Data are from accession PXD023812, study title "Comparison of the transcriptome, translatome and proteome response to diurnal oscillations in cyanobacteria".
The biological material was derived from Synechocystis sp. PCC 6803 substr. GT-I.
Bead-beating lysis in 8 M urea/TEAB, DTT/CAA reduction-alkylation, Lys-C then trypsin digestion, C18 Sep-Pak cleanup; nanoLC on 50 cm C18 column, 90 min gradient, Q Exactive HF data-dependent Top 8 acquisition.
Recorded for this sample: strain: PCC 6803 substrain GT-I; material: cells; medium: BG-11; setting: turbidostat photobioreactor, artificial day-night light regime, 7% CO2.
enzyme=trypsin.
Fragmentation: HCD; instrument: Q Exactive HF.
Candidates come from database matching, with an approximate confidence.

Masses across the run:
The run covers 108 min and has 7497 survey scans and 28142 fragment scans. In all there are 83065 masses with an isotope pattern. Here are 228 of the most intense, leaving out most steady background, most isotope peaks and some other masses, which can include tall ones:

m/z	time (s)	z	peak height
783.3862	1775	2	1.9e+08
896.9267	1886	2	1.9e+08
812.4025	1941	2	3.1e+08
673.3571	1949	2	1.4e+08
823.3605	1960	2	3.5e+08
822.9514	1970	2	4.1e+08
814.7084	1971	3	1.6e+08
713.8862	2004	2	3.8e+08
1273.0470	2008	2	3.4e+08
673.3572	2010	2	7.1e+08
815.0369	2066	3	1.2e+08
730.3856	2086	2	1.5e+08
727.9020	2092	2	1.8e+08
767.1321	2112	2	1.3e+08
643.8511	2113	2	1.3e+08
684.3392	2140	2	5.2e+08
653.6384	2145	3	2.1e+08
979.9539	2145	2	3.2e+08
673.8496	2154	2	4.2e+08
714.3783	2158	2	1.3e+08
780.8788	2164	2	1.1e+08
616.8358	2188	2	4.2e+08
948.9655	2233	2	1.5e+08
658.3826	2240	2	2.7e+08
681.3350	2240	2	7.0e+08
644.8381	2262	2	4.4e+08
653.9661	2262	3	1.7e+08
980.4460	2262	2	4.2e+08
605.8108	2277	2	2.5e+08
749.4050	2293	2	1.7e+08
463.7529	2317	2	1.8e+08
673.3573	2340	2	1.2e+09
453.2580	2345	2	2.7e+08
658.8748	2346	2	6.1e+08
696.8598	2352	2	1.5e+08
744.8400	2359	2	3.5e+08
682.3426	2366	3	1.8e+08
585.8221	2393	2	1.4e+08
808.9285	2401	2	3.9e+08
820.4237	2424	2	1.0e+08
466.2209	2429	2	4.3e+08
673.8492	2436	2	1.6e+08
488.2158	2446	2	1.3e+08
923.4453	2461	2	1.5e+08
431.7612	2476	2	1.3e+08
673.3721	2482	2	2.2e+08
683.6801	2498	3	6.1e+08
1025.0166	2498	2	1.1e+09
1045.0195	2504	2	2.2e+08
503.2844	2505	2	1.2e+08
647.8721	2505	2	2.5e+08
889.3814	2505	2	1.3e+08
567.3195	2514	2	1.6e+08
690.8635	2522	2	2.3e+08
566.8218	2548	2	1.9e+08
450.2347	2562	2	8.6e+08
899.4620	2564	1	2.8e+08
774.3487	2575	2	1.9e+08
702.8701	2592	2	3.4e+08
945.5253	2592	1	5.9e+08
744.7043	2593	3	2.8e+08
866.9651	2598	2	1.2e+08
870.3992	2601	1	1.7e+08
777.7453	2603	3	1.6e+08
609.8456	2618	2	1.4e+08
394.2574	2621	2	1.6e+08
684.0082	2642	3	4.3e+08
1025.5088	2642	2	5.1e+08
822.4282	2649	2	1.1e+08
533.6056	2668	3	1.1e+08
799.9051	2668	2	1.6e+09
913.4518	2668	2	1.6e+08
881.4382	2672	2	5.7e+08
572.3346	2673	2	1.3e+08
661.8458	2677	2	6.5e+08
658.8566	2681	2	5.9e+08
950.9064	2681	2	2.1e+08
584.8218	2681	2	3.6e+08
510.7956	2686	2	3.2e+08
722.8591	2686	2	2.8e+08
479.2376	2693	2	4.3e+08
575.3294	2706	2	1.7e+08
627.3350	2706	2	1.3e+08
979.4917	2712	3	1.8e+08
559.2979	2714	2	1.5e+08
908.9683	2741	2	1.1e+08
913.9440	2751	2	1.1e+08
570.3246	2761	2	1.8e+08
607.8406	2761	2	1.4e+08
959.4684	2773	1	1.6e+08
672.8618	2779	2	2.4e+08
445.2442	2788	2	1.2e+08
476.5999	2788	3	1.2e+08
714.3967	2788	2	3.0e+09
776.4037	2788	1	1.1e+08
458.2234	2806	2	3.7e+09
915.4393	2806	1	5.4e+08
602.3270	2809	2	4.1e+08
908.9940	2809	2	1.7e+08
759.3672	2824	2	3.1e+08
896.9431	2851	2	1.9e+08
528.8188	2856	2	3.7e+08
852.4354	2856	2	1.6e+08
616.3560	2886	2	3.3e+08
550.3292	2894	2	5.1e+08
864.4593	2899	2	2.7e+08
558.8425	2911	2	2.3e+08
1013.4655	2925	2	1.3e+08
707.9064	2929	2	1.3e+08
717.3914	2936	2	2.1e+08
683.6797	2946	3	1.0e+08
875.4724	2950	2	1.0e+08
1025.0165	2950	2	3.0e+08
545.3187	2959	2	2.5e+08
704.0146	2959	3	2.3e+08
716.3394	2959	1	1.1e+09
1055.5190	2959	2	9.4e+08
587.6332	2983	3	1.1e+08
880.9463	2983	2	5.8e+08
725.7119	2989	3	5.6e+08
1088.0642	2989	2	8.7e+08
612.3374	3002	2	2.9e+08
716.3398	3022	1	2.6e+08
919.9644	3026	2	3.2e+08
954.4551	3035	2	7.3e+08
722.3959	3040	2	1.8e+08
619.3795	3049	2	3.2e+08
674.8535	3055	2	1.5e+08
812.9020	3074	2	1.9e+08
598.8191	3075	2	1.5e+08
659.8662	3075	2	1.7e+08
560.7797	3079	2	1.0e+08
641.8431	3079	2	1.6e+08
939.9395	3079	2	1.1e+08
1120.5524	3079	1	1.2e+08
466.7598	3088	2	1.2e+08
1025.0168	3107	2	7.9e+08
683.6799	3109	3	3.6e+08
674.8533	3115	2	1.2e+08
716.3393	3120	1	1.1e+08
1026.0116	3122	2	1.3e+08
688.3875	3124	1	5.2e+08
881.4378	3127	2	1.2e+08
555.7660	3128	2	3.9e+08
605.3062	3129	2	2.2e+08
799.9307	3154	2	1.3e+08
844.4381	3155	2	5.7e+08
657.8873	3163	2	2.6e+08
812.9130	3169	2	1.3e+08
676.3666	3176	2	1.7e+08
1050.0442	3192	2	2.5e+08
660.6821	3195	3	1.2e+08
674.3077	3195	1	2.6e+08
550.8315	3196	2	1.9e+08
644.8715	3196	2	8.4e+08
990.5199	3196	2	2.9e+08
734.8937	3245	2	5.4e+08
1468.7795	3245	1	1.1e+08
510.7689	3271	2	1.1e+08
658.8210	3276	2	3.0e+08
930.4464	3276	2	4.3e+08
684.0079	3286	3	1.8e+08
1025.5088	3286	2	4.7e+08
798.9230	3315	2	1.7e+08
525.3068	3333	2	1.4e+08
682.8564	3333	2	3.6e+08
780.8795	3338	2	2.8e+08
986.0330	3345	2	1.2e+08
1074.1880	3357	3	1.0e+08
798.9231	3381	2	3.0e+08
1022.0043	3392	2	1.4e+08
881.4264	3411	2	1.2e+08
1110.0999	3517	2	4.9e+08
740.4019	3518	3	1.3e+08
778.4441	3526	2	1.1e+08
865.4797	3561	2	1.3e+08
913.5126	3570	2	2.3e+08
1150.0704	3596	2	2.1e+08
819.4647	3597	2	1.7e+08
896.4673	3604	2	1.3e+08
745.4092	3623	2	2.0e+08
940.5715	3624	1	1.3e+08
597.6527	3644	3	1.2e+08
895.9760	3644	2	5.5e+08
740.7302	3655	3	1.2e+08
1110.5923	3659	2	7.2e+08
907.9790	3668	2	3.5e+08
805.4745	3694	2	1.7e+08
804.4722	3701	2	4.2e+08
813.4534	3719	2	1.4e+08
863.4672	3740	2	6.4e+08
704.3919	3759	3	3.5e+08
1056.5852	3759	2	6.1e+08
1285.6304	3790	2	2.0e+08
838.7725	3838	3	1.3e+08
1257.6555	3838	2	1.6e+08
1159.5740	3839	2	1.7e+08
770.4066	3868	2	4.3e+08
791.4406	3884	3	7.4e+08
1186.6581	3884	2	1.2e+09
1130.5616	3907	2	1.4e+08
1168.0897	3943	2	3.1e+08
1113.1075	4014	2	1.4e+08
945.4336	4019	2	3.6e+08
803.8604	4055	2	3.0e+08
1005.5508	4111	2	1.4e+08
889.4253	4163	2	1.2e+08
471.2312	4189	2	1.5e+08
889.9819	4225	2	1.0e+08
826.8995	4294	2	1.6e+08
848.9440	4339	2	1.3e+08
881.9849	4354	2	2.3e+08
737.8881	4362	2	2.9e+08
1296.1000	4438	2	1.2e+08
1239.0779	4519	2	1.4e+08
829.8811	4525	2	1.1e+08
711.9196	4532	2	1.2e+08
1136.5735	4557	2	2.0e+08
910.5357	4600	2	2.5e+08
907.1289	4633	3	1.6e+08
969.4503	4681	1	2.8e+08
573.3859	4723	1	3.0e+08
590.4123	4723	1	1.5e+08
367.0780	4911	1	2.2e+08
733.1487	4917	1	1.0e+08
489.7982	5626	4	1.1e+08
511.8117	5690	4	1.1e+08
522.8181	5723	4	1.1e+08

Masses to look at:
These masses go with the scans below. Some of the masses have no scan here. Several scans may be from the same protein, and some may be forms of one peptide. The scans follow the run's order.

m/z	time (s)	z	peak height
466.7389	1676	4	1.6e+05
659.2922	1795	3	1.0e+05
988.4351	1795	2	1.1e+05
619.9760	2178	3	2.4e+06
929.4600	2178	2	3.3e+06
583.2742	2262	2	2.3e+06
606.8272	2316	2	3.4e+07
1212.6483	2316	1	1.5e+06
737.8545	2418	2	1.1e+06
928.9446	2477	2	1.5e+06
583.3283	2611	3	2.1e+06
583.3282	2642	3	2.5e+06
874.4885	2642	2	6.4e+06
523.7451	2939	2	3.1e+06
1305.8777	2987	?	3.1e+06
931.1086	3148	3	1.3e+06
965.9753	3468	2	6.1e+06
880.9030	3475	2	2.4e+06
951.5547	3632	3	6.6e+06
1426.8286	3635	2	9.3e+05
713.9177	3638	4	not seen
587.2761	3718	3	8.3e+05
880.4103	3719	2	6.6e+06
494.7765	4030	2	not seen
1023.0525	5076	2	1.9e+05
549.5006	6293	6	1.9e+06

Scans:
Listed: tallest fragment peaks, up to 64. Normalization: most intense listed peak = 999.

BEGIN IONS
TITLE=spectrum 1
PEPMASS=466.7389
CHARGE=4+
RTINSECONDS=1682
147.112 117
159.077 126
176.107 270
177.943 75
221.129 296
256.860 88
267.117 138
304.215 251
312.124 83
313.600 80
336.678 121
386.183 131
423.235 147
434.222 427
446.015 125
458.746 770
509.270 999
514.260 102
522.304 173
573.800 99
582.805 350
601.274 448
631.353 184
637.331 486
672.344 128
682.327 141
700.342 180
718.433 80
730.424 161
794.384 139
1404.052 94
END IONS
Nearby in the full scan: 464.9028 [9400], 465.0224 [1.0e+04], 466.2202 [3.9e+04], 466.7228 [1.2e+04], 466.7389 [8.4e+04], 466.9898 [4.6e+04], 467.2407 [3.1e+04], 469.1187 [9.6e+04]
Ion assignments: 147.11 [y1 +K], 631.35 [y5], 730.42 [y6 +V], 458.75 [y8²⁺ +GE], 509.27 [y9²⁺ +T], 582.81 [y10²⁺ +F], 386.18 [b3 +TFH], 601.27 [b6 +TGG], 700.34 [b7 +V], 573.80 [y10-H2O²⁺], 682.33 [b7-H2O], 221.13 [a2], 672.34 [a7], 159.08 [int. TG]
Assignment: TFHTGGVFTGEVARQEK
Confidence in the match: 0.99
Could also be: n/a
From: DNA-directed RNA polymerase subunit beta' (rpoC2, P73334)

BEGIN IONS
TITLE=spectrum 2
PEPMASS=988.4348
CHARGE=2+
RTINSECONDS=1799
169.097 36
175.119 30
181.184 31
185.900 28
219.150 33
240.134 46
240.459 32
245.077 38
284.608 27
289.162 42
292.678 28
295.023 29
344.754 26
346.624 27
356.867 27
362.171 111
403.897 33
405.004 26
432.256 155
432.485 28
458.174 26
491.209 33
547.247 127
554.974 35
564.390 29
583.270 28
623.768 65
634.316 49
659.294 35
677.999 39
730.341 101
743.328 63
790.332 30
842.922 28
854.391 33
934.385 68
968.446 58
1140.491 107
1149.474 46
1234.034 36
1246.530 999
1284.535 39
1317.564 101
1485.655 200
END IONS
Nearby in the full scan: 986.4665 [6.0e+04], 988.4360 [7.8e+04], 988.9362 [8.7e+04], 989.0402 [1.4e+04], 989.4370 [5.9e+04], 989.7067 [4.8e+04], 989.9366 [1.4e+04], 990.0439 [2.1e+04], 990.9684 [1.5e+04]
Ion assignments: 175.12 [y1 +R], 289.16 [y3 +GG], 547.25 [y5 +EE], 790.33 [y7 +QN[+0.9840]], 934.39 [y9 +GS], 1149.47 [y11 +SQ], 1246.53 [y12 +P], 623.77 [y12²⁺], 1317.56 [y13 +A], 1485.66 [y15 +PA], 743.33 [y15²⁺], 362.17 [b3 +VFD], 491.21 [b4 +E], 730.34 [b7 +PAA], 219.15 [a2], 169.10 [int. PA], 240.13 [int. PAA], 245.08 [int. DE]
Assignment: VFDEPAAPSQGSQN[+0.9840]EEGGR
Confidence in the match: 0.95
Could also be: n/a
From: DNA-directed RNA polymerase subunit beta' (rpoC2, P73334)

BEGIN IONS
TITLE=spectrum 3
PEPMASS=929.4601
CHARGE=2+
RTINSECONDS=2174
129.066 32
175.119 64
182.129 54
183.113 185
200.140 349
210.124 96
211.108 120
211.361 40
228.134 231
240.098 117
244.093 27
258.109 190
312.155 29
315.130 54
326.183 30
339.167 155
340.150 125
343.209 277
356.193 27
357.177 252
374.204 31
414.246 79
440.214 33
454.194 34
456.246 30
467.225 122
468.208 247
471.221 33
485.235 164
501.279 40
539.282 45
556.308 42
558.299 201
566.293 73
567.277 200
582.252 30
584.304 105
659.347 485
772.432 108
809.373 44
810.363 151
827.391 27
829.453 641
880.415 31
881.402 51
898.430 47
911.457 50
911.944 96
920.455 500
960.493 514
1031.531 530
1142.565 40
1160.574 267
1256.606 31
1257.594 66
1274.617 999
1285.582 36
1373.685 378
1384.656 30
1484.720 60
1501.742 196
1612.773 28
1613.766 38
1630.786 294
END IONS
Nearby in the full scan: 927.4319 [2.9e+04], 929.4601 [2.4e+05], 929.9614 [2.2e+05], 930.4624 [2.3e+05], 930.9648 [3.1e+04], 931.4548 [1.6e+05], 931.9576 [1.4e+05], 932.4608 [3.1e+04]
Ion assignments: 175.12 [y1 +R], 343.21 [y3 +PA], 414.25 [y4 +A], 501.28 [y5 +S], 558.30 [y6 +G], 659.35 [y7 +T], 772.43 [y8 +I], 829.45 [y9 +G], 960.49 [y10 +M], 1031.53 [y11 +A], 1160.57 [y12 +E], 1274.62 [y13 +N], 1373.69 [y14 +V], 1501.74 [y15 +Q], 1630.79 [y16 +E], 228.13 [b2 +QV], 357.18 [b3 +E], 485.24 [b4 +Q], 584.30 [b5 +V], 827.39 [b7 +NE], 898.43 [b8 +A], 1612.77 [b16], 326.18 [y3-NH3], 1142.57 [y12-H2O], 1256.61 [y13-H2O], 1257.59 [y13-NH3], 1484.72 [y15-NH3], 1613.77 [y16-NH3], 210.12 [b2-H2O], 211.11 [b2-NH3], 339.17 [b3-H2O], 340.15 [b3-NH3], 467.23 [b4-H2O], 468.21 [b4-NH3], 566.29 [b5-H2O], 567.28 [b5-NH3], 809.37 [b7-H2O], 810.36 [b7-NH3], 880.42 [b8-H2O], 881.40 [b8-NH3], 200.14 [a2], 556.31 [a5], 920.46 [precursor-H2O²⁺], 240.10 [int. EQ-H2O], 244.09 [int. NE], 258.11 [int. EQ], 315.13 [int. NEA], 456.25 [int. VEQV], 471.22 [int. EQVN]
Assignment: QVEQVNEAMGITGSAPAR
Confidence in the match: 0.99
Could also be: n/a
From: DNA-directed RNA polymerase subunit beta' (rpoC2, P73334)

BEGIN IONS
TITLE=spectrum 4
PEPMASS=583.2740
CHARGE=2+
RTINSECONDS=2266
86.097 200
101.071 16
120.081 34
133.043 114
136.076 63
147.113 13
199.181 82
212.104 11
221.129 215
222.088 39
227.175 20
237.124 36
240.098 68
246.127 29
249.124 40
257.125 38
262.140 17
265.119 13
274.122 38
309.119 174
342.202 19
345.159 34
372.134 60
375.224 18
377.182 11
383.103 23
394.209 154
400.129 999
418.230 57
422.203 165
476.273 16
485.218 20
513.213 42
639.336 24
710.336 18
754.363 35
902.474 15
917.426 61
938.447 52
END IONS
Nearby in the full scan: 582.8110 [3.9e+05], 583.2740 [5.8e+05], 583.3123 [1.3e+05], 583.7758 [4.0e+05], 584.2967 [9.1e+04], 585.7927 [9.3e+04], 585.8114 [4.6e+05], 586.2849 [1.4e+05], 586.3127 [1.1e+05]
Ion assignments: 147.11 [y1 +K], 262.14 [y2 +D], 375.22 [y3 +I], 476.27 [y4 +T], 639.34 [y5 +Y], 754.36 [y6 +N[+0.9840]], 917.43 [y7 +Y], 249.12 [b2 +TF], 221.13 [a2], 86.10 [imm L/I], 120.08 [imm F], 136.08 [imm Y]
Assignment: TFYN[+0.9840]YTIDK
Confidence in the match: 0.98
Could also be: n/a
From: DNA-directed RNA polymerase subunit beta' (rpoC2, P73334)

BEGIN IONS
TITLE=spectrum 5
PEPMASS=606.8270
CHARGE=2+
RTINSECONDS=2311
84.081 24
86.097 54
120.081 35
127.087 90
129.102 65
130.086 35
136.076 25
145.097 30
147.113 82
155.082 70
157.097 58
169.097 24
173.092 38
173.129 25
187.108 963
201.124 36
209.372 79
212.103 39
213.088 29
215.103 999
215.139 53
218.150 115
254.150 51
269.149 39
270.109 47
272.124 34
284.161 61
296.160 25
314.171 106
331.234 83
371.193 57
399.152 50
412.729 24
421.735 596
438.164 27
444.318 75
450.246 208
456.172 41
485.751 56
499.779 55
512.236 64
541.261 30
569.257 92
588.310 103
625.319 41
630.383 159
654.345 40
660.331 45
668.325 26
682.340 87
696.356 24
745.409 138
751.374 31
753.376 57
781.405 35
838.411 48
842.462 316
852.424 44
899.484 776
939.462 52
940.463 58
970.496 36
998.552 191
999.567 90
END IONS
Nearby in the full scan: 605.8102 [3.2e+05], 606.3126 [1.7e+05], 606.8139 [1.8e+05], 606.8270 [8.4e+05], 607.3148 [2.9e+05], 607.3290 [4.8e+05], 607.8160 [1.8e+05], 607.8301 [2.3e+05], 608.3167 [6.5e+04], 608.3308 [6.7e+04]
Ion assignments: 147.11 [y1 +K], 218.15 [y2 +A], 331.23 [y3 +I], 444.32 [y4 +I], 630.38 [y6 +GE], 745.41 [y7 +D], 842.46 [y8 +P], 421.74 [y8²⁺], 899.48 [y9 +G], 450.25 [y9²⁺], 998.55 [y10 +V], 499.78 [y10²⁺], 215.10 [b2 +DV], 314.17 [b3 +V], 371.19 [b4 +G], 129.10 [y1-H2O], 130.09 [y1-NH3], 201.12 [y2-NH3], 412.73 [y8-H2O²⁺], 296.16 [b3-H2O], 187.11 [a2], 127.09 [int. GP-CO], 155.08 [int. GP], 157.10 [int. VG], 213.09 [int. PD], 254.15 [int. VGP], 270.11 [int. GPD], 399.15 [int. PDGE], 512.24 [int. PDGEI], 625.32 [int. PDGEII], 84.08 [imm K-NH3], 86.10 [imm L/I]
Assignment: DVVGPDGEIIAK
Confidence in the match: 0.99
Could also be: n/a
From: DNA-directed RNA polymerase subunit beta' (rpoC2, P73334)

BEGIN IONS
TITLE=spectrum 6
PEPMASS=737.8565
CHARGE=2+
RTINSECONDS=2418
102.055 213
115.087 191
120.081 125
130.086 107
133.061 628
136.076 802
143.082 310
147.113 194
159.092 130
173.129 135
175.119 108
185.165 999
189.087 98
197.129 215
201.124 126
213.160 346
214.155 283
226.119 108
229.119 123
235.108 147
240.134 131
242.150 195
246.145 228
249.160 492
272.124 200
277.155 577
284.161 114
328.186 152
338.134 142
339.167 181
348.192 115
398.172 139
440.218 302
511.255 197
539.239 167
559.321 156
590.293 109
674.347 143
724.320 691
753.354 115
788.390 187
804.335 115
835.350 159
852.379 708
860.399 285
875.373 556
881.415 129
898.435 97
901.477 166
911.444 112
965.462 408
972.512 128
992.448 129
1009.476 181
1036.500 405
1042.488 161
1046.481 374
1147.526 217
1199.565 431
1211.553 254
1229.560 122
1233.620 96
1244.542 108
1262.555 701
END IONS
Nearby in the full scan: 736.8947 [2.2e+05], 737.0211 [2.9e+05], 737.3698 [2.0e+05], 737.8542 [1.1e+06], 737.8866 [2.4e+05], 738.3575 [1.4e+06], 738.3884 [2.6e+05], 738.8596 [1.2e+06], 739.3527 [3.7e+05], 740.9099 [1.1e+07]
Ion assignments: 147.11 [y1 +K], 860.40 [y8], 1046.48 [y9 +W], 1147.53 [y10 +T], 1262.56 [y11 +D], 213.16 [b2 +VI], 328.19 [b3 +D], 130.09 [y1-NH3], 1244.54 [y11-H2O], 185.17 [a2], 102.06 [imm E], 159.09 [imm W]
Assignment: VIDTWN[-17.0265]GTSEELK
Confidence in the match: 0.35
Could also be: n/a
From: DNA-directed RNA polymerase subunit beta' (rpoC2, P73334), if the peptide is right

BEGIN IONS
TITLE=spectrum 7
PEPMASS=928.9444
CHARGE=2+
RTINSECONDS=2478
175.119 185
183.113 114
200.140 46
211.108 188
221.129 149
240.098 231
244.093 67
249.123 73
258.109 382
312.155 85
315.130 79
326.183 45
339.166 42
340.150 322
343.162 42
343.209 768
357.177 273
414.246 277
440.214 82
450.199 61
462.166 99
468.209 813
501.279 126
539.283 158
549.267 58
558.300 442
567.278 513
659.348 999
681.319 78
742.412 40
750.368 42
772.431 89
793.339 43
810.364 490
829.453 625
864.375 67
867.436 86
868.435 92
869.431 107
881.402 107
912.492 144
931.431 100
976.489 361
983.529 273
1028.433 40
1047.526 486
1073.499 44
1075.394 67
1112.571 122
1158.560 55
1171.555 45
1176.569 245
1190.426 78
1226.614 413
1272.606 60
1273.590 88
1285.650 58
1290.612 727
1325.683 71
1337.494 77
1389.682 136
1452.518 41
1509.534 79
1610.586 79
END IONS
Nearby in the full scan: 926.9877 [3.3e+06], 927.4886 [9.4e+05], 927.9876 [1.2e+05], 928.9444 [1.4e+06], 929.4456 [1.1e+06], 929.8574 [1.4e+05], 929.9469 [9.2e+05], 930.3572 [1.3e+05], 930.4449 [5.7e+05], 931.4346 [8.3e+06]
Against scan 3, the neutral mass is about 1.03 Da lighter. Recurring here: scan 3's y1, y3, y4, y5, y6, y7, y8 and y9.
Ion assignments: 175.12 [y1 +R], 343.21 [y3 +PA], 414.25 [y4 +A], 501.28 [y5 +S], 558.30 [y6 +G], 659.35 [y7 +T], 772.43 [y8 +I], 829.45 [y9 +G], 976.49 [y10 +M[+15.9949]], 1047.53 [y11 +A], 1176.57 [y12 +E], 1290.61 [y13 +N], 1389.68 [y14 +V], 211.11 [b2 +[-17.0265]-QV], 340.15 [b3 +E], 468.21 [b4 +Q], 567.28 [b5 +V], 681.32 [b6 +N], 810.36 [b7 +E], 881.40 [b8 +A], 1028.43 [b9 +M[+15.9949]], 326.18 [y3-NH3], 912.49 [y10-CH4SO], 983.53 [y11-CH4SO], 1112.57 [y12-CH4SO], 1158.56 [y12-H2O], 1226.61 [y13-CH4SO], 1272.61 [y13-H2O], 1273.59 [y13-NH3], 1325.68 [y14-CH4SO], 750.37 [y15-H2O²⁺], 450.20 [b4-H2O], 549.27 [b5-H2O], 793.34 [b7-NH3], 864.38 [b8-NH3], 183.11 [a2], 312.16 [a3], 440.21 [a4], 539.28 [a5], 240.10 [int. EQ-H2O], 244.09 [int. NE], 258.11 [int. EQ], 315.13 [int. NEA], 339.17 [int. VEQ-H2O], 343.16 [int. VNE], 357.18 [int. VEQ], 462.17 [int. NEAM[+15.9949]]
Assignment: [-17.0265]-QVEQVNEAM[+15.9949]GITGSAPAR
Confidence in the match: 0.99
Could also be: n/a
From: DNA-directed RNA polymerase subunit beta' (rpoC2, P73334)

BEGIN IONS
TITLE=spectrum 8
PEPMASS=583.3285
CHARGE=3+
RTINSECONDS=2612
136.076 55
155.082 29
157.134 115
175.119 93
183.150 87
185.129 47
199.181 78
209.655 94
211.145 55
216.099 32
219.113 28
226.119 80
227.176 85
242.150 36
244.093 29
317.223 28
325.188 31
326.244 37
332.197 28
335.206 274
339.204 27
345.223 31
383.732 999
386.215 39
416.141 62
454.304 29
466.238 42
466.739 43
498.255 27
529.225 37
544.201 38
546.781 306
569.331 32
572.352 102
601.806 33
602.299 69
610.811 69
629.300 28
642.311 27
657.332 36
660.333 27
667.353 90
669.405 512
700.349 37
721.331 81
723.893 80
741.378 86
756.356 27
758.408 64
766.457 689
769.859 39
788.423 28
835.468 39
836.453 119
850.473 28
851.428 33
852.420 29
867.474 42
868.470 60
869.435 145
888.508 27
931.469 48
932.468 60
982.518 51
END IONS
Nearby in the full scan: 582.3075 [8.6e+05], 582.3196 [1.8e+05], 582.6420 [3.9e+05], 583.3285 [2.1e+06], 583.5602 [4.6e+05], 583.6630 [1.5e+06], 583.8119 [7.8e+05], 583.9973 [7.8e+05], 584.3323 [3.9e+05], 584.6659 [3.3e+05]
Ion assignments: 175.12 [y1 +R], 345.22 [y3 +VA], 572.35 [y6 +GAV], 669.41 [y7 +P], 335.21 [y7²⁺], 766.46 [y8 +P], 383.73 [y8²⁺], 227.18 [b2 +LL], 326.24 [b3 +V], 454.30 [b4 +Q], 569.33 [b5 +D], 741.38 [b7 +GD], 869.44 [b8 +Q], 982.52 [b9 +I], 851.43 [b8-H2O], 199.18 [a2], 155.08 [int. PG], 183.15 [int. IP-CO], 211.15 [int. IP], 216.10 [int. QD-CO], 226.12 [int. PGA], 242.15 [int. QI], 244.09 [int. QD], 325.19 [int. PGAV], 339.20 [int. QIP], 416.14 [int. QDGD]
Assignment: LLVQDGDQIPPGAVVAR
Confidence in the match: 0.99
Could also be: n/a
From: DNA-directed RNA polymerase subunit beta' (rpoC2, P73334)

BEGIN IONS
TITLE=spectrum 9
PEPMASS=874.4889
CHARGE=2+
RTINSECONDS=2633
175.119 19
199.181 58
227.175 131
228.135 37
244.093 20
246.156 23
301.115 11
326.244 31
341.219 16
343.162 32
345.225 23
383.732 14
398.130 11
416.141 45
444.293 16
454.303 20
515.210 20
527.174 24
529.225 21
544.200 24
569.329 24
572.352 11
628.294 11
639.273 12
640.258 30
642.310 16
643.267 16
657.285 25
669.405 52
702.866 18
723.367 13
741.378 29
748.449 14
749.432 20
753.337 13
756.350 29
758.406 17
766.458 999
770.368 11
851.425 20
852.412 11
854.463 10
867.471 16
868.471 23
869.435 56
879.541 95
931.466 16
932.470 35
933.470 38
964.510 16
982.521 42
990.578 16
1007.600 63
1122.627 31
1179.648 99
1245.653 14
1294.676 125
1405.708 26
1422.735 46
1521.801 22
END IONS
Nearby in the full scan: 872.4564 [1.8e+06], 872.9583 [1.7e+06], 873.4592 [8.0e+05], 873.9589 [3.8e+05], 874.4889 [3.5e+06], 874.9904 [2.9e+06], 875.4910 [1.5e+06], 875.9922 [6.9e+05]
Same neutral mass as scan 8, in a different charge state and at about the same time. The peaks in common include that scan's b8, b9, y1, y3, y6, y7, y8 and y8²⁺.
Ion assignments: 175.12 [y1 +R], 246.16 [y2 +A], 345.23 [y3 +V], 444.29 [y4 +V], 572.35 [y6 +GA], 669.41 [y7 +P], 766.46 [y8 +P], 383.73 [y8²⁺], 879.54 [y9 +I], 1007.60 [y10 +Q], 1122.63 [y11 +D], 1179.65 [y12 +G], 1294.68 [y13 +D], 1422.74 [y14 +Q], 1521.80 [y15 +V], 227.18 [b2 +LL], 326.24 [b3 +V], 454.30 [b4 +Q], 569.33 [b5 +D], 741.38 [b7 +GD], 869.44 [b8 +Q], 982.52 [b9 +I], 749.43 [y8-NH3], 990.58 [y10-NH3], 1405.71 [y14-NH3], 702.87 [y14-H2O²⁺], 723.37 [b7-H2O], 851.43 [b8-H2O], 852.41 [b8-NH3], 964.51 [b9-H2O], 199.18 [a2], 228.14 [int. VQ], 244.09 [int. QD], 301.12 [int. QDG], 341.22 [int. LVQ], 343.16 [int. VQD], 416.14 [int. QDGD]
Assignment: LLVQDGDQIPPGAVVAR
Confidence in the match: 0.99
Could also be: n/a
From: DNA-directed RNA polymerase subunit beta' (rpoC2, P73334)

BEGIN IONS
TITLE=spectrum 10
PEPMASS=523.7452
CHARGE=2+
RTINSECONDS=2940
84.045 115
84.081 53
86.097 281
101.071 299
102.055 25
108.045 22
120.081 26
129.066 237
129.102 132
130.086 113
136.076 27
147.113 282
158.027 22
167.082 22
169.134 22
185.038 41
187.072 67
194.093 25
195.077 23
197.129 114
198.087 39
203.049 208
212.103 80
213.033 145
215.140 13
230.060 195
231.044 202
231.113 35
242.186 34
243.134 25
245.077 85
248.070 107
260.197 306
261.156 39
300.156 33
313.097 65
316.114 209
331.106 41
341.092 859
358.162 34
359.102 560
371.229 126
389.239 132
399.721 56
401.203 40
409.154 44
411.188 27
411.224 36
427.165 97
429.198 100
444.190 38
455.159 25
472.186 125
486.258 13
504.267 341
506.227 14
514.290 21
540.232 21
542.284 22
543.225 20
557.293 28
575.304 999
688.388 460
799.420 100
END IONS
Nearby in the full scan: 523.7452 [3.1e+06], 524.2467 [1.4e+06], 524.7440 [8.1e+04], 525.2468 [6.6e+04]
Ion assignments: 147.11 [y1 +K], 260.20 [y2 +L], 389.24 [y3 +E], 504.27 [y4 +D], 575.30 [y5 +A], 688.39 [y6 +L], 231.04 [b2 +C[+39.9949]S], 359.10 [b3 +Q], 472.19 [b4 +L], 543.23 [b5 +A], 129.10 [y1-H2O], 130.09 [y1-NH3], 242.19 [y2-H2O], 371.23 [y3-H2O], 486.26 [y4-H2O], 557.29 [y5-H2O], 799.42 [y7-NH3], 399.72 [y7-H2O²⁺], 213.03 [b2-H2O], 341.09 [b3-H2O], 455.16 [b4-NH3], 203.05 [a2], 331.11 [a3], 444.19 [a4], 187.07 [int. AD], 215.14 [int. EL-CO], 243.13 [int. EL], 245.08 [int. DE], 300.16 [int. LAD], 316.11 [int. ADE], 358.16 [int. DEL], 429.20 [int. LADE], 84.05 [imm E-H2O], 84.08 [imm K-NH3], 86.10 [imm L/I], 101.07 [imm Q], 102.06 [imm E]
Assignment: C[+39.9949]SQLADELK
Confidence in the match: 0.75
Could also be: n/a
From: DNA-directed RNA polymerase subunit beta' (rpoC2, P73334), if the peptide is right

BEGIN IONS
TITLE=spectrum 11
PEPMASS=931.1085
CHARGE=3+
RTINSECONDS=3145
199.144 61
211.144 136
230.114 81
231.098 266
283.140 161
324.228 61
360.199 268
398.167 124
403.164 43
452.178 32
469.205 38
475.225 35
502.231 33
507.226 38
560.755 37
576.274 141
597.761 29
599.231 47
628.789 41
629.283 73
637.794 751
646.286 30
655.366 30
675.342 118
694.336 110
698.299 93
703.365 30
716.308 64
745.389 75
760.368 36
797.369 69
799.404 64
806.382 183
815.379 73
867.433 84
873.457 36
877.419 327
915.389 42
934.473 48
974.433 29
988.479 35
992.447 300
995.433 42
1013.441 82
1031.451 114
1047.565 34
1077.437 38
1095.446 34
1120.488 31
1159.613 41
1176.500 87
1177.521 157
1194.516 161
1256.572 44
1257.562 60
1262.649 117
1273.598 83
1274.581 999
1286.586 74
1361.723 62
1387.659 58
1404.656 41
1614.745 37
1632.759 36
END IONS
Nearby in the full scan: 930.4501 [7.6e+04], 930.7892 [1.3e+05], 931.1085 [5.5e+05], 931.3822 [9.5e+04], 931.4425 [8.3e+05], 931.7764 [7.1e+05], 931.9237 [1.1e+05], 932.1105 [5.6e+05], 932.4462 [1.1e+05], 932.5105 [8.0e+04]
Ion assignments: 360.20 [y3 +GQR], 475.23 [y4 +D], 576.27 [y5 +T], 675.34 [y6 +V], 806.38 [y7 +M], 877.42 [y8 +A], 992.45 [y9 +N[+0.9840]], 560.76 [y10²⁺ +Q], 1177.52 [y11 +G], 1274.58 [y12 +P], 637.79 [y12²⁺], 1387.66 [y13 +L], 694.34 [y13²⁺], 799.40 [y15²⁺ +PL], 199.14 [b2 +VV], 716.31 [b7], 815.38 [b8 +V], 1031.45 [b10 +SE], 1194.52 [b11 +Y], 1404.66 [b13 +PL], 974.43 [y9-H2O], 1256.57 [y12-H2O], 1257.56 [y12-NH3], 628.79 [y12-H2O²⁺], 629.28 [y12-NH3²⁺], 698.30 [b7-H2O], 797.37 [b8-H2O], 1013.44 [b10-H2O], 1176.50 [b11-H2O], 211.14 [int. PL], 283.14 [int. PGQ], 324.23 [int. PLL], 398.17 [int. PGQN[+0.9840]], 469.21 [int. PGQN[+0.9840]A]
Assignment: VVEDDGTVSEYPLLPGQN[+0.9840]AMVTDGQR
Confidence in the match: 0.99
Could also be: n/a
From: DNA-directed RNA polymerase subunit beta' (rpoC2, P73334)

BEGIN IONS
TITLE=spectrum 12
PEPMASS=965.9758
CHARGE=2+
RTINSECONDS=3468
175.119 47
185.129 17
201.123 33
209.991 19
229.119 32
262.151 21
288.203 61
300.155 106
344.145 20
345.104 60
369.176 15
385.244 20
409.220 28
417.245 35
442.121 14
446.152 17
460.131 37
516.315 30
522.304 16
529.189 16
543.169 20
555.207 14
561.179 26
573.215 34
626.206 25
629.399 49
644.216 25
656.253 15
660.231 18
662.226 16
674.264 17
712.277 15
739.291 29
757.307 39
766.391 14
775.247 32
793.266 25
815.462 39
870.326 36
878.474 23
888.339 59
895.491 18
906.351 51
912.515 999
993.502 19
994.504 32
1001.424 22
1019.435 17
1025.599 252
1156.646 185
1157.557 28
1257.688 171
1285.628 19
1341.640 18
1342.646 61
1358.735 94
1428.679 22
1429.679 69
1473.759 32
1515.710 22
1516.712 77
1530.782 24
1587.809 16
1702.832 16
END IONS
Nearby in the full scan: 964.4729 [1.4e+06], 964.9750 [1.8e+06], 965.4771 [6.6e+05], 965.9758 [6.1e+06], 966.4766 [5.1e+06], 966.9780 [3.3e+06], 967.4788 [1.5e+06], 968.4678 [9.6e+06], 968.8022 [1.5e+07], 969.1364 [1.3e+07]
Ion assignments: 175.12 [y1 +R], 288.20 [y2 +L], 417.25 [y3 +E], 516.32 [y4 +V], 629.40 [y5 +L], 815.46 [y7 +GE], 912.52 [y8 +P], 1025.60 [y9 +L], 1156.65 [y10 +M], 1257.69 [y11 +T], 1358.74 [y12 +T], 1473.76 [y13 +D], 1530.78 [y14 +G], 1587.81 [y15 +G], 1702.83 [y16 +D], 229.12 [b2 +ID], 344.15 [b3 +D], 573.22 [b6 +GGD], 674.26 [b7 +T], 906.35 [b9 +TM], 1019.44 [b10 +L], 895.49 [y8-NH3], 555.21 [b6-H2O], 656.25 [b7-H2O], 757.31 [b8-H2O], 888.34 [b9-H2O], 1001.42 [b10-H2O], 201.12 [a2], 300.16 [int. GEL], 345.10 [int. DDGG]
Assignment: IDDGGDTTMLPGELVELR
Confidence in the match: 0.99
Could also be: n/a
From: DNA-directed RNA polymerase subunit beta' (rpoC2, P73334)

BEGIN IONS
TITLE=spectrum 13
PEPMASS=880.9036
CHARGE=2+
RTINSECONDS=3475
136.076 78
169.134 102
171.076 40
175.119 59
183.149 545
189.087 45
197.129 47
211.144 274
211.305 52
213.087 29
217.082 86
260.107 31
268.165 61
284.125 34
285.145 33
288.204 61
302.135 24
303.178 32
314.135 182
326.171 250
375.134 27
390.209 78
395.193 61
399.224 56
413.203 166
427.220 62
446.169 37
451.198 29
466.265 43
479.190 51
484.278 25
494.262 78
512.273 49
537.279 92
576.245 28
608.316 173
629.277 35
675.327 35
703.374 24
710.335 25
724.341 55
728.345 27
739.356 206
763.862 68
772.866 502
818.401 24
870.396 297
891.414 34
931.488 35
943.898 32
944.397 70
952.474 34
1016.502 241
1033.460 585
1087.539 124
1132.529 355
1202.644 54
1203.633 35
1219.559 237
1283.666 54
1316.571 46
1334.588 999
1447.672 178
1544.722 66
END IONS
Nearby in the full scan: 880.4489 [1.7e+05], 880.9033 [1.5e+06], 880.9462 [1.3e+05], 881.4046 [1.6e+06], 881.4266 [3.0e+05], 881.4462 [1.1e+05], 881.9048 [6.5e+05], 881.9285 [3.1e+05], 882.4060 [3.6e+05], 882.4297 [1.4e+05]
Ion assignments: 175.12 [y1 +R], 303.18 [y3 +GA], 390.21 [y4 +S], 537.28 [y5 +F], 608.32 [y6 +A], 739.36 [y7 +M], 870.40 [y8 +M], 1033.46 [y9 +Y], 1132.53 [y10 +V], 1219.56 [y11 +S], 1334.59 [y12 +N[+0.9840]], 1447.67 [y13 +L], 724.34 [y13²⁺], 1544.72 [y14 +P], 772.87 [y14²⁺], 217.08 [b2 +TD], 314.14 [b3 +P], 427.22 [b4 +L], 629.28 [b6 +N[+0.9840]S], 728.35 [b7 +V], 891.41 [b8 +Y], 1316.57 [y12-H2O], 763.86 [y14-H2O²⁺], 710.34 [b7-H2O], 189.09 [a2], 399.22 [a4], 183.15 [int. PL-CO], 211.14 [int. PL], 213.09 [int. DP], 284.13 [int. N[+0.9840]SV-H2O], 302.14 [int. N[+0.9840]SV], 326.17 [int. DPL], 413.20 [int. PLN[+0.9840]S], 512.27 [int. PLN[+0.9840]SV], 136.08 [imm Y]
Assignment: TDPLN[+0.9840]SVYMMAFSGAR
Confidence in the match: 0.99
Could also be: n/a
From: DNA-directed RNA polymerase subunit beta' (rpoC2, P73334)

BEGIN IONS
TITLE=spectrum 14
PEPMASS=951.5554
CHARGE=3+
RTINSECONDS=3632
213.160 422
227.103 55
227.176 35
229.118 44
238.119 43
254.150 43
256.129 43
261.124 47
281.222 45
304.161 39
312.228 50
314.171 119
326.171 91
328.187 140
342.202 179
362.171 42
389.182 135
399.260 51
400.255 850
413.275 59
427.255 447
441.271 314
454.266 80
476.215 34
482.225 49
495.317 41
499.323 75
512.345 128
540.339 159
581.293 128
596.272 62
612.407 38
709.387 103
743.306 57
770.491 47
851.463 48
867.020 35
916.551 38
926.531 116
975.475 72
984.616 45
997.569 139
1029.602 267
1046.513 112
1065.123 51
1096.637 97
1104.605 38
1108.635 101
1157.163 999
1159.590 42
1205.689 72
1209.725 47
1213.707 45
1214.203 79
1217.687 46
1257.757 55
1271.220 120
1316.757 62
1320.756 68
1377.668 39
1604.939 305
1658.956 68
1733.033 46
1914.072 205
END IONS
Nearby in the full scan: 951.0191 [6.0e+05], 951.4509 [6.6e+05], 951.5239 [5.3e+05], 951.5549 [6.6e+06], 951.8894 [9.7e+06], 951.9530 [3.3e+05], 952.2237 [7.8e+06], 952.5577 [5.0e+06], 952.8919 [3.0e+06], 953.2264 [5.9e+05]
Ion assignments: 400.26 [y4], 499.32 [y5 +V], 612.41 [y6 +L], 926.53 [y9 +GQE], 997.57 [y10 +A], 1096.64 [y11 +V], 1209.73 [y12 +L], 1604.94 [y16], 1733.03 [y17 +K], 867.02 [y17²⁺], 916.55 [y18²⁺ +V], 1029.60 [y20²⁺ +PE], 1065.12 [y21²⁺ +A], 1108.64 [y22²⁺ +S], 1157.16 [y23²⁺ +P], 1213.71 [y24²⁺ +L], 1271.22 [y25²⁺ +D], 1320.76 [y26²⁺ +V], 213.16 [b2 +LV], 312.23 [b3 +V], 427.26 [b4 +D], 540.34 [b5 +L], 399.26 [a4], 512.35 [a5], 227.10 [int. PE], 227.18 [int. LL], 229.12 [int. DL], 238.12 [int. PSA-H2O], 254.15 [int. VPG], 256.13 [int. PSA], 314.17 [int. VVD], 326.17 [int. DLP], 328.19 [int. VDL], 342.20 [int. ELV], 454.27 [int. PEVK], 482.23 [int. PSAPE], 581.29 [int. PSAPEV], 1214.20 [y24²⁺ M+1]
Assignment: LVVDLPSAPEVKPGQLLVAGQELVPGVK
Confidence in the match: 0.99
Could also be: n/a
From: DNA-directed RNA polymerase subunit beta' (rpoC2, P73334)

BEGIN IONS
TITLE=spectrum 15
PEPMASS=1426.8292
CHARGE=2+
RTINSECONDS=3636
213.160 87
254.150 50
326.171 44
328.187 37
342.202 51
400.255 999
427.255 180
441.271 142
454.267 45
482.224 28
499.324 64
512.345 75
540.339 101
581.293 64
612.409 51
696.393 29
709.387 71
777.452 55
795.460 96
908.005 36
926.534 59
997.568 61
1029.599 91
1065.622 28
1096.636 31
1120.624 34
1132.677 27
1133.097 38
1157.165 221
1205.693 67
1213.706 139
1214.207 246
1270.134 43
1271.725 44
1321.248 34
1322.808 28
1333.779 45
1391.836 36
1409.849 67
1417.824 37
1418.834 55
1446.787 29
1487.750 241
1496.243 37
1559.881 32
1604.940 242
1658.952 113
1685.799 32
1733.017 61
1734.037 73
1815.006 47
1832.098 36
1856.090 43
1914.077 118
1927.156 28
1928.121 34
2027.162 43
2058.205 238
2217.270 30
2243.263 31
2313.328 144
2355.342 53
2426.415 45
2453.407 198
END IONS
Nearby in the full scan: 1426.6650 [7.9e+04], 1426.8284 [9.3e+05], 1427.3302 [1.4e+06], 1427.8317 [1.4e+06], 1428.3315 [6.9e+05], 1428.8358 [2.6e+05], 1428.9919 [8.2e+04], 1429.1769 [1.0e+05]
Same neutral mass as scan 14, at another charge and at about the same time. Recurring here: scan 14's y6, y9, y10, y11, y16, y20²⁺, y23²⁺ and y24²⁺.
Ion assignments: 400.26 [y4], 499.32 [y5 +V], 612.41 [y6 +L], 926.53 [y9 +GQE], 997.57 [y10 +A], 1096.64 [y11 +V], 1322.81 [y13 +LL], 1604.94 [y16 +PGQ], 1832.10 [y18 +VK], 2058.21 [y20 +PE], 1029.60 [y20²⁺], 2313.33 [y23 +PSA], 1157.17 [y23²⁺], 2426.42 [y24 +L], 1213.71 [y24²⁺], 213.16 [b2 +LV], 427.26 [b4 +VD], 540.34 [b5 +L], 795.46 [b8 +PSA], 1120.62 [b11 +PEV], 1856.09 [b18], 2453.41 [b24], 777.45 [b8-H2O], 512.35 [a5], 1417.82 [precursor-H2O²⁺], 254.15 [int. VPG], 326.17 [int. DLP], 328.19 [int. VDL], 342.20 [int. ELV], 454.27 [int. PEVK], 482.22 [int. PSAPE], 581.29 [int. PSAPEV], 1214.21 [y24²⁺ M+1]
Assignment: LVVDLPSAPEVKPGQLLVAGQELVPGVK
Confidence in the match: 0.99
Could also be: n/a
From: DNA-directed RNA polymerase subunit beta' (rpoC2, P73334)

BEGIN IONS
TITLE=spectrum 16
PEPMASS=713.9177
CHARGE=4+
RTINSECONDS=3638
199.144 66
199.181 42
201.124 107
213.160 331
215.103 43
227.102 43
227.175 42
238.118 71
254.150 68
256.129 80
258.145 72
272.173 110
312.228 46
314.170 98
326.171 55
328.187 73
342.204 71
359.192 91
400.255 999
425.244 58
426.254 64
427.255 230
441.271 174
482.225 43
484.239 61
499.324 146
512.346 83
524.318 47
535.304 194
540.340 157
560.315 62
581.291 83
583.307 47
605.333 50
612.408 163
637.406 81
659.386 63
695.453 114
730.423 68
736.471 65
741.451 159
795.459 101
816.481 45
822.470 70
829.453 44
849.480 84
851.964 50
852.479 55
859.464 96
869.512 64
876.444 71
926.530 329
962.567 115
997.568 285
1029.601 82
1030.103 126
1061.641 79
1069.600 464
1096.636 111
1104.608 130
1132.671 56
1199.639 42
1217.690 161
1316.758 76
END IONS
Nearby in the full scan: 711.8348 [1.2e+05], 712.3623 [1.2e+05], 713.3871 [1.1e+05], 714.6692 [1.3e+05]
Same neutral mass as scan 15, at another charge and at about the same time. The peaks in common include that scan's b8, y4, y5, y6, y9, y10, y11 and y20²⁺.
Ion assignments: 400.26 [y4], 499.32 [y5 +V], 612.41 [y6 +L], 741.45 [y7 +E], 869.51 [y8 +Q], 926.53 [y9 +G], 997.57 [y10 +A], 1096.64 [y11 +V], 1029.60 [y20²⁺], 213.16 [b2 +LV], 312.23 [b3 +V], 427.26 [b4 +D], 540.34 [b5 +L], 795.46 [b8 +PSA], 822.47 [b16²⁺], 852.48 [y8-NH3], 426.25 [y8-H2O²⁺], 512.35 [a5], 199.14 [int. VV], 199.18 [int. LL-CO], 215.10 [int. VD], 227.10 [int. PE], 227.18 [int. LL], 238.12 [int. PSA-H2O], 254.15 [int. VPG], 256.13 [int. PSA], 314.17 [int. VVD], 326.17 [int. DLP], 328.19 [int. VDL], 342.20 [int. ELV], 482.23 [int. PSAPE], 581.29 [int. PSAPEV], 1030.10 [y20²⁺ M+1]
Assignment: LVVDLPSAPEVKPGQLLVAGQELVPGVK
Confidence in the match: 0.99
Could also be: n/a
From: DNA-directed RNA polymerase subunit beta' (rpoC2, P73334)

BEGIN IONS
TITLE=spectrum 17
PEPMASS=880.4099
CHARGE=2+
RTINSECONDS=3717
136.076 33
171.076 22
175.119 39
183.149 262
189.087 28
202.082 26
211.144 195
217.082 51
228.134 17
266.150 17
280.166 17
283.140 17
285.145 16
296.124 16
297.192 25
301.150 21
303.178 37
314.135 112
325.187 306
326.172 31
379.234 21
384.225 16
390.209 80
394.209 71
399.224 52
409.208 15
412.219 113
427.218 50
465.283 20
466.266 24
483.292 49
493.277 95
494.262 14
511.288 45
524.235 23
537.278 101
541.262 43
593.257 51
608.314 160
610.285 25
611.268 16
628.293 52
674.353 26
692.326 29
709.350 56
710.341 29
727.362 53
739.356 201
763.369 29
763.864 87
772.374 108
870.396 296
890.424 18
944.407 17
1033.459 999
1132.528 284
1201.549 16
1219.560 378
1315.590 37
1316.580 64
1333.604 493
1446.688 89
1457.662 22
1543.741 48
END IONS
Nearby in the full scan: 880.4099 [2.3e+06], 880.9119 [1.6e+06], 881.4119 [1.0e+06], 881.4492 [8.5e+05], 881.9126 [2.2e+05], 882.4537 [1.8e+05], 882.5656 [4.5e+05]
Relative to scan 13, this peptide measures about 0.99 Da lighter. The peaks in common include scan 13's y4, y5, y6, y7, y8, y9, y10 and y11. Moved by the same mass: scan 13's b6 to 628.29, b7 to 727.36, b8 to 890.42, y12 to 1333.60, y13 to 1446.69.
Ion assignments: 175.12 [y1 +R], 303.18 [y3 +GA], 390.21 [y4 +S], 537.28 [y5 +F], 608.31 [y6 +A], 739.36 [y7 +M], 870.40 [y8 +M], 1033.46 [y9 +Y], 1132.53 [y10 +V], 1219.56 [y11 +S], 610.29 [y11²⁺], 1333.60 [y12 +N], 1446.69 [y13 +L], 1543.74 [y14 +P], 772.37 [y14²⁺], 217.08 [b2 +TD], 314.14 [b3 +P], 427.22 [b4 +L], 541.26 [b5 +N], 628.29 [b6 +S], 727.36 [b7 +V], 890.42 [b8 +Y], 1201.55 [y11-H2O], 1315.59 [y12-H2O], 1316.58 [y12-NH3], 763.37 [y14-H2O²⁺], 763.86 [y14-NH3²⁺], 296.12 [b3-H2O], 409.21 [b4-H2O], 524.24 [b5-NH3], 611.27 [b6-NH3], 709.35 [b7-H2O], 710.34 [b7-NH3], 189.09 [a2], 399.22 [a4], 183.15 [int. PL-CO], 202.08 [int. NS], 211.14 [int. PL], 228.13 [int. LN], 283.14 [int. NSV-H2O], 301.15 [int. NSV], 325.19 [int. PLN], 326.17 [int. DPL], 412.22 [int. PLNS], 511.29 [int. PLNSV], 674.35 [int. PLNSVY], 136.08 [imm Y]
Assignment: TDPLNSVYMMAFSGAR
Confidence in the match: 0.99
Could also be: n/a
From: DNA-directed RNA polymerase subunit beta' (rpoC2, P73334)

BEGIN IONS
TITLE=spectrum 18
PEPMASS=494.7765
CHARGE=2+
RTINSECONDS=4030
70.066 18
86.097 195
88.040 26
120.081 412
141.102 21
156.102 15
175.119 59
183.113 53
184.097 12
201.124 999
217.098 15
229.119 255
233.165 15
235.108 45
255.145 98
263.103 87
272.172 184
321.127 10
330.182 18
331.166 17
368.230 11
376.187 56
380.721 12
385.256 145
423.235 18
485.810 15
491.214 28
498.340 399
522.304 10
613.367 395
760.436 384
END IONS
Ion assignments: 175.12 [y1 +R], 272.17 [y2 +P], 385.26 [y3 +L], 498.34 [y4 +L], 613.37 [y5 +D], 760.44 [y6 +F], 380.72 [y6²⁺], 229.12 [b2 +DL], 376.19 [b3 +F], 491.21 [b4 +D], 255.15 [y2-NH3], 368.23 [y3-NH3], 88.04 [a1], 201.12 [a2], 235.11 [int. FD-CO], 263.10 [int. FD], 70.07 [imm P], 86.10 [imm L/I], 120.08 [imm F]
Assignment: DLFDLLPR
Confidence in the match: 0.99
Could also be: n/a
From: Thylakoid membrane protein slr1796 (slr1796, P72804)

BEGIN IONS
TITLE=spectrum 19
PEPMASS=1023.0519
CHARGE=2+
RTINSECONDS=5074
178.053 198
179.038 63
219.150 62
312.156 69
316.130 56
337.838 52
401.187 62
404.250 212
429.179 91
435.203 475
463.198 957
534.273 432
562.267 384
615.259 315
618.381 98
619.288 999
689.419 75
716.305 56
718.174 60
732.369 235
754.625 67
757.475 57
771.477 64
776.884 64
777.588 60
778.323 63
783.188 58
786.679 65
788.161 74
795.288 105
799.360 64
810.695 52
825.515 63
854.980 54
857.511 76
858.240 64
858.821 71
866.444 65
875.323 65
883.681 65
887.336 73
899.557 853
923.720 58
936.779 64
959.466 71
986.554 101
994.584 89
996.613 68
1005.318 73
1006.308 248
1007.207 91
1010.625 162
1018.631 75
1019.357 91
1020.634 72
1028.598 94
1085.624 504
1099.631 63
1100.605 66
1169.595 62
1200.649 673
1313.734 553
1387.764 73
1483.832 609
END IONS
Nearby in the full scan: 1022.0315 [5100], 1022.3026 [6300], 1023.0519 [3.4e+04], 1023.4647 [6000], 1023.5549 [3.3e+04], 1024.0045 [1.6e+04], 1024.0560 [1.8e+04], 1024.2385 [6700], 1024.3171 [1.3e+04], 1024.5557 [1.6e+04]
Ion assignments: 404.25 [y4], 618.38 [y6 +TI], 689.42 [y7 +A], 899.56 [y9 +PI], 1028.60 [y10 +E], 1085.62 [y11 +G], 1200.65 [y12 +D], 1313.73 [y13 +L], 1483.83 [y15 +GL], 316.13 [b3 +[-17.0265]-QGF], 463.20 [b4 +F], 562.27 [b5 +V], 619.29 [b6 +G], 732.37 [b7 +L], 435.20 [a4], 534.27 [a5]
Assignment: [-17.0265]-QGFFVGLLDGEPIATISAVK
Confidence in the match: 0.99
Could also be: n/a
From: Sll1469 protein (sll1469, P73419)

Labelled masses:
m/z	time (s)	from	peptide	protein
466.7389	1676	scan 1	TFHTGGVFTGEVARQEK	rpoC2
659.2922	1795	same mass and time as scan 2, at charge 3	VFDEPAAPSQGSQN[+0.9840]EEGGR	rpoC2
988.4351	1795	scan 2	VFDEPAAPSQGSQN[+0.9840]EEGGR	rpoC2
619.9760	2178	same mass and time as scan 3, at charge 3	QVEQVNEAMGITGSAPAR	rpoC2
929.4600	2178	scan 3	QVEQVNEAMGITGSAPAR	rpoC2
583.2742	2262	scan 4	TFYN[+0.9840]YTIDK	rpoC2
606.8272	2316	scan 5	DVVGPDGEIIAK	rpoC2
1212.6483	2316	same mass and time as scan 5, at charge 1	DVVGPDGEIIAK	rpoC2
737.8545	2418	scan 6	VIDTWN[-17.0265]GTSEELK (only a guess)	rpoC2, if the peptide is right
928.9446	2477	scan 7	[-17.0265]-QVEQVNEAM[+15.9949]GITGSAPAR	rpoC2
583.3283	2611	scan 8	LLVQDGDQIPPGAVVAR	rpoC2
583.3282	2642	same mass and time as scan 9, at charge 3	LLVQDGDQIPPGAVVAR	rpoC2
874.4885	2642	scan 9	LLVQDGDQIPPGAVVAR	rpoC2
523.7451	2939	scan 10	C[+39.9949]SQLADELK (uncertain)	rpoC2, if the peptide is right
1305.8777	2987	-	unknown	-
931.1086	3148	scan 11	VVEDDGTVSEYPLLPGQN[+0.9840]AMVTDGQR	rpoC2
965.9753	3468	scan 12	IDDGGDTTMLPGELVELR	rpoC2
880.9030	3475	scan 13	TDPLN[+0.9840]SVYMMAFSGAR	rpoC2
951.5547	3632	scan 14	LVVDLPSAPEVKPGQLLVAGQELVPGVK	rpoC2
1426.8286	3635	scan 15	LVVDLPSAPEVKPGQLLVAGQELVPGVK	rpoC2
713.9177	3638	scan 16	LVVDLPSAPEVKPGQLLVAGQELVPGVK	rpoC2
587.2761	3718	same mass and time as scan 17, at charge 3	TDPLNSVYMMAFSGAR	rpoC2
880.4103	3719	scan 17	TDPLNSVYMMAFSGAR	rpoC2
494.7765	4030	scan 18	DLFDLLPR	slr1796
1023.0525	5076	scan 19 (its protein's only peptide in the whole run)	[-17.0265]-QGFFVGLLDGEPIATISAVK	Sll1469 protein (P73419) (rests on one peptide)
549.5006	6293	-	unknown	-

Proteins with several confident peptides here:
- Scans 1, 2, 3, 4, 5, 7, 8, 9, 11, 12, 13, 14, 15, 16 and 17: 10 peptides of DNA-directed RNA polymerase subunit beta' (rpoC2, P73334). These scans cover residues 2-10, 116-131, 247-258, 332-348, 733-751, 841-857, 890-917, 1022-1047 and 1126-1161 of its 1317 residues. Scans 6 and 10 may belong here too.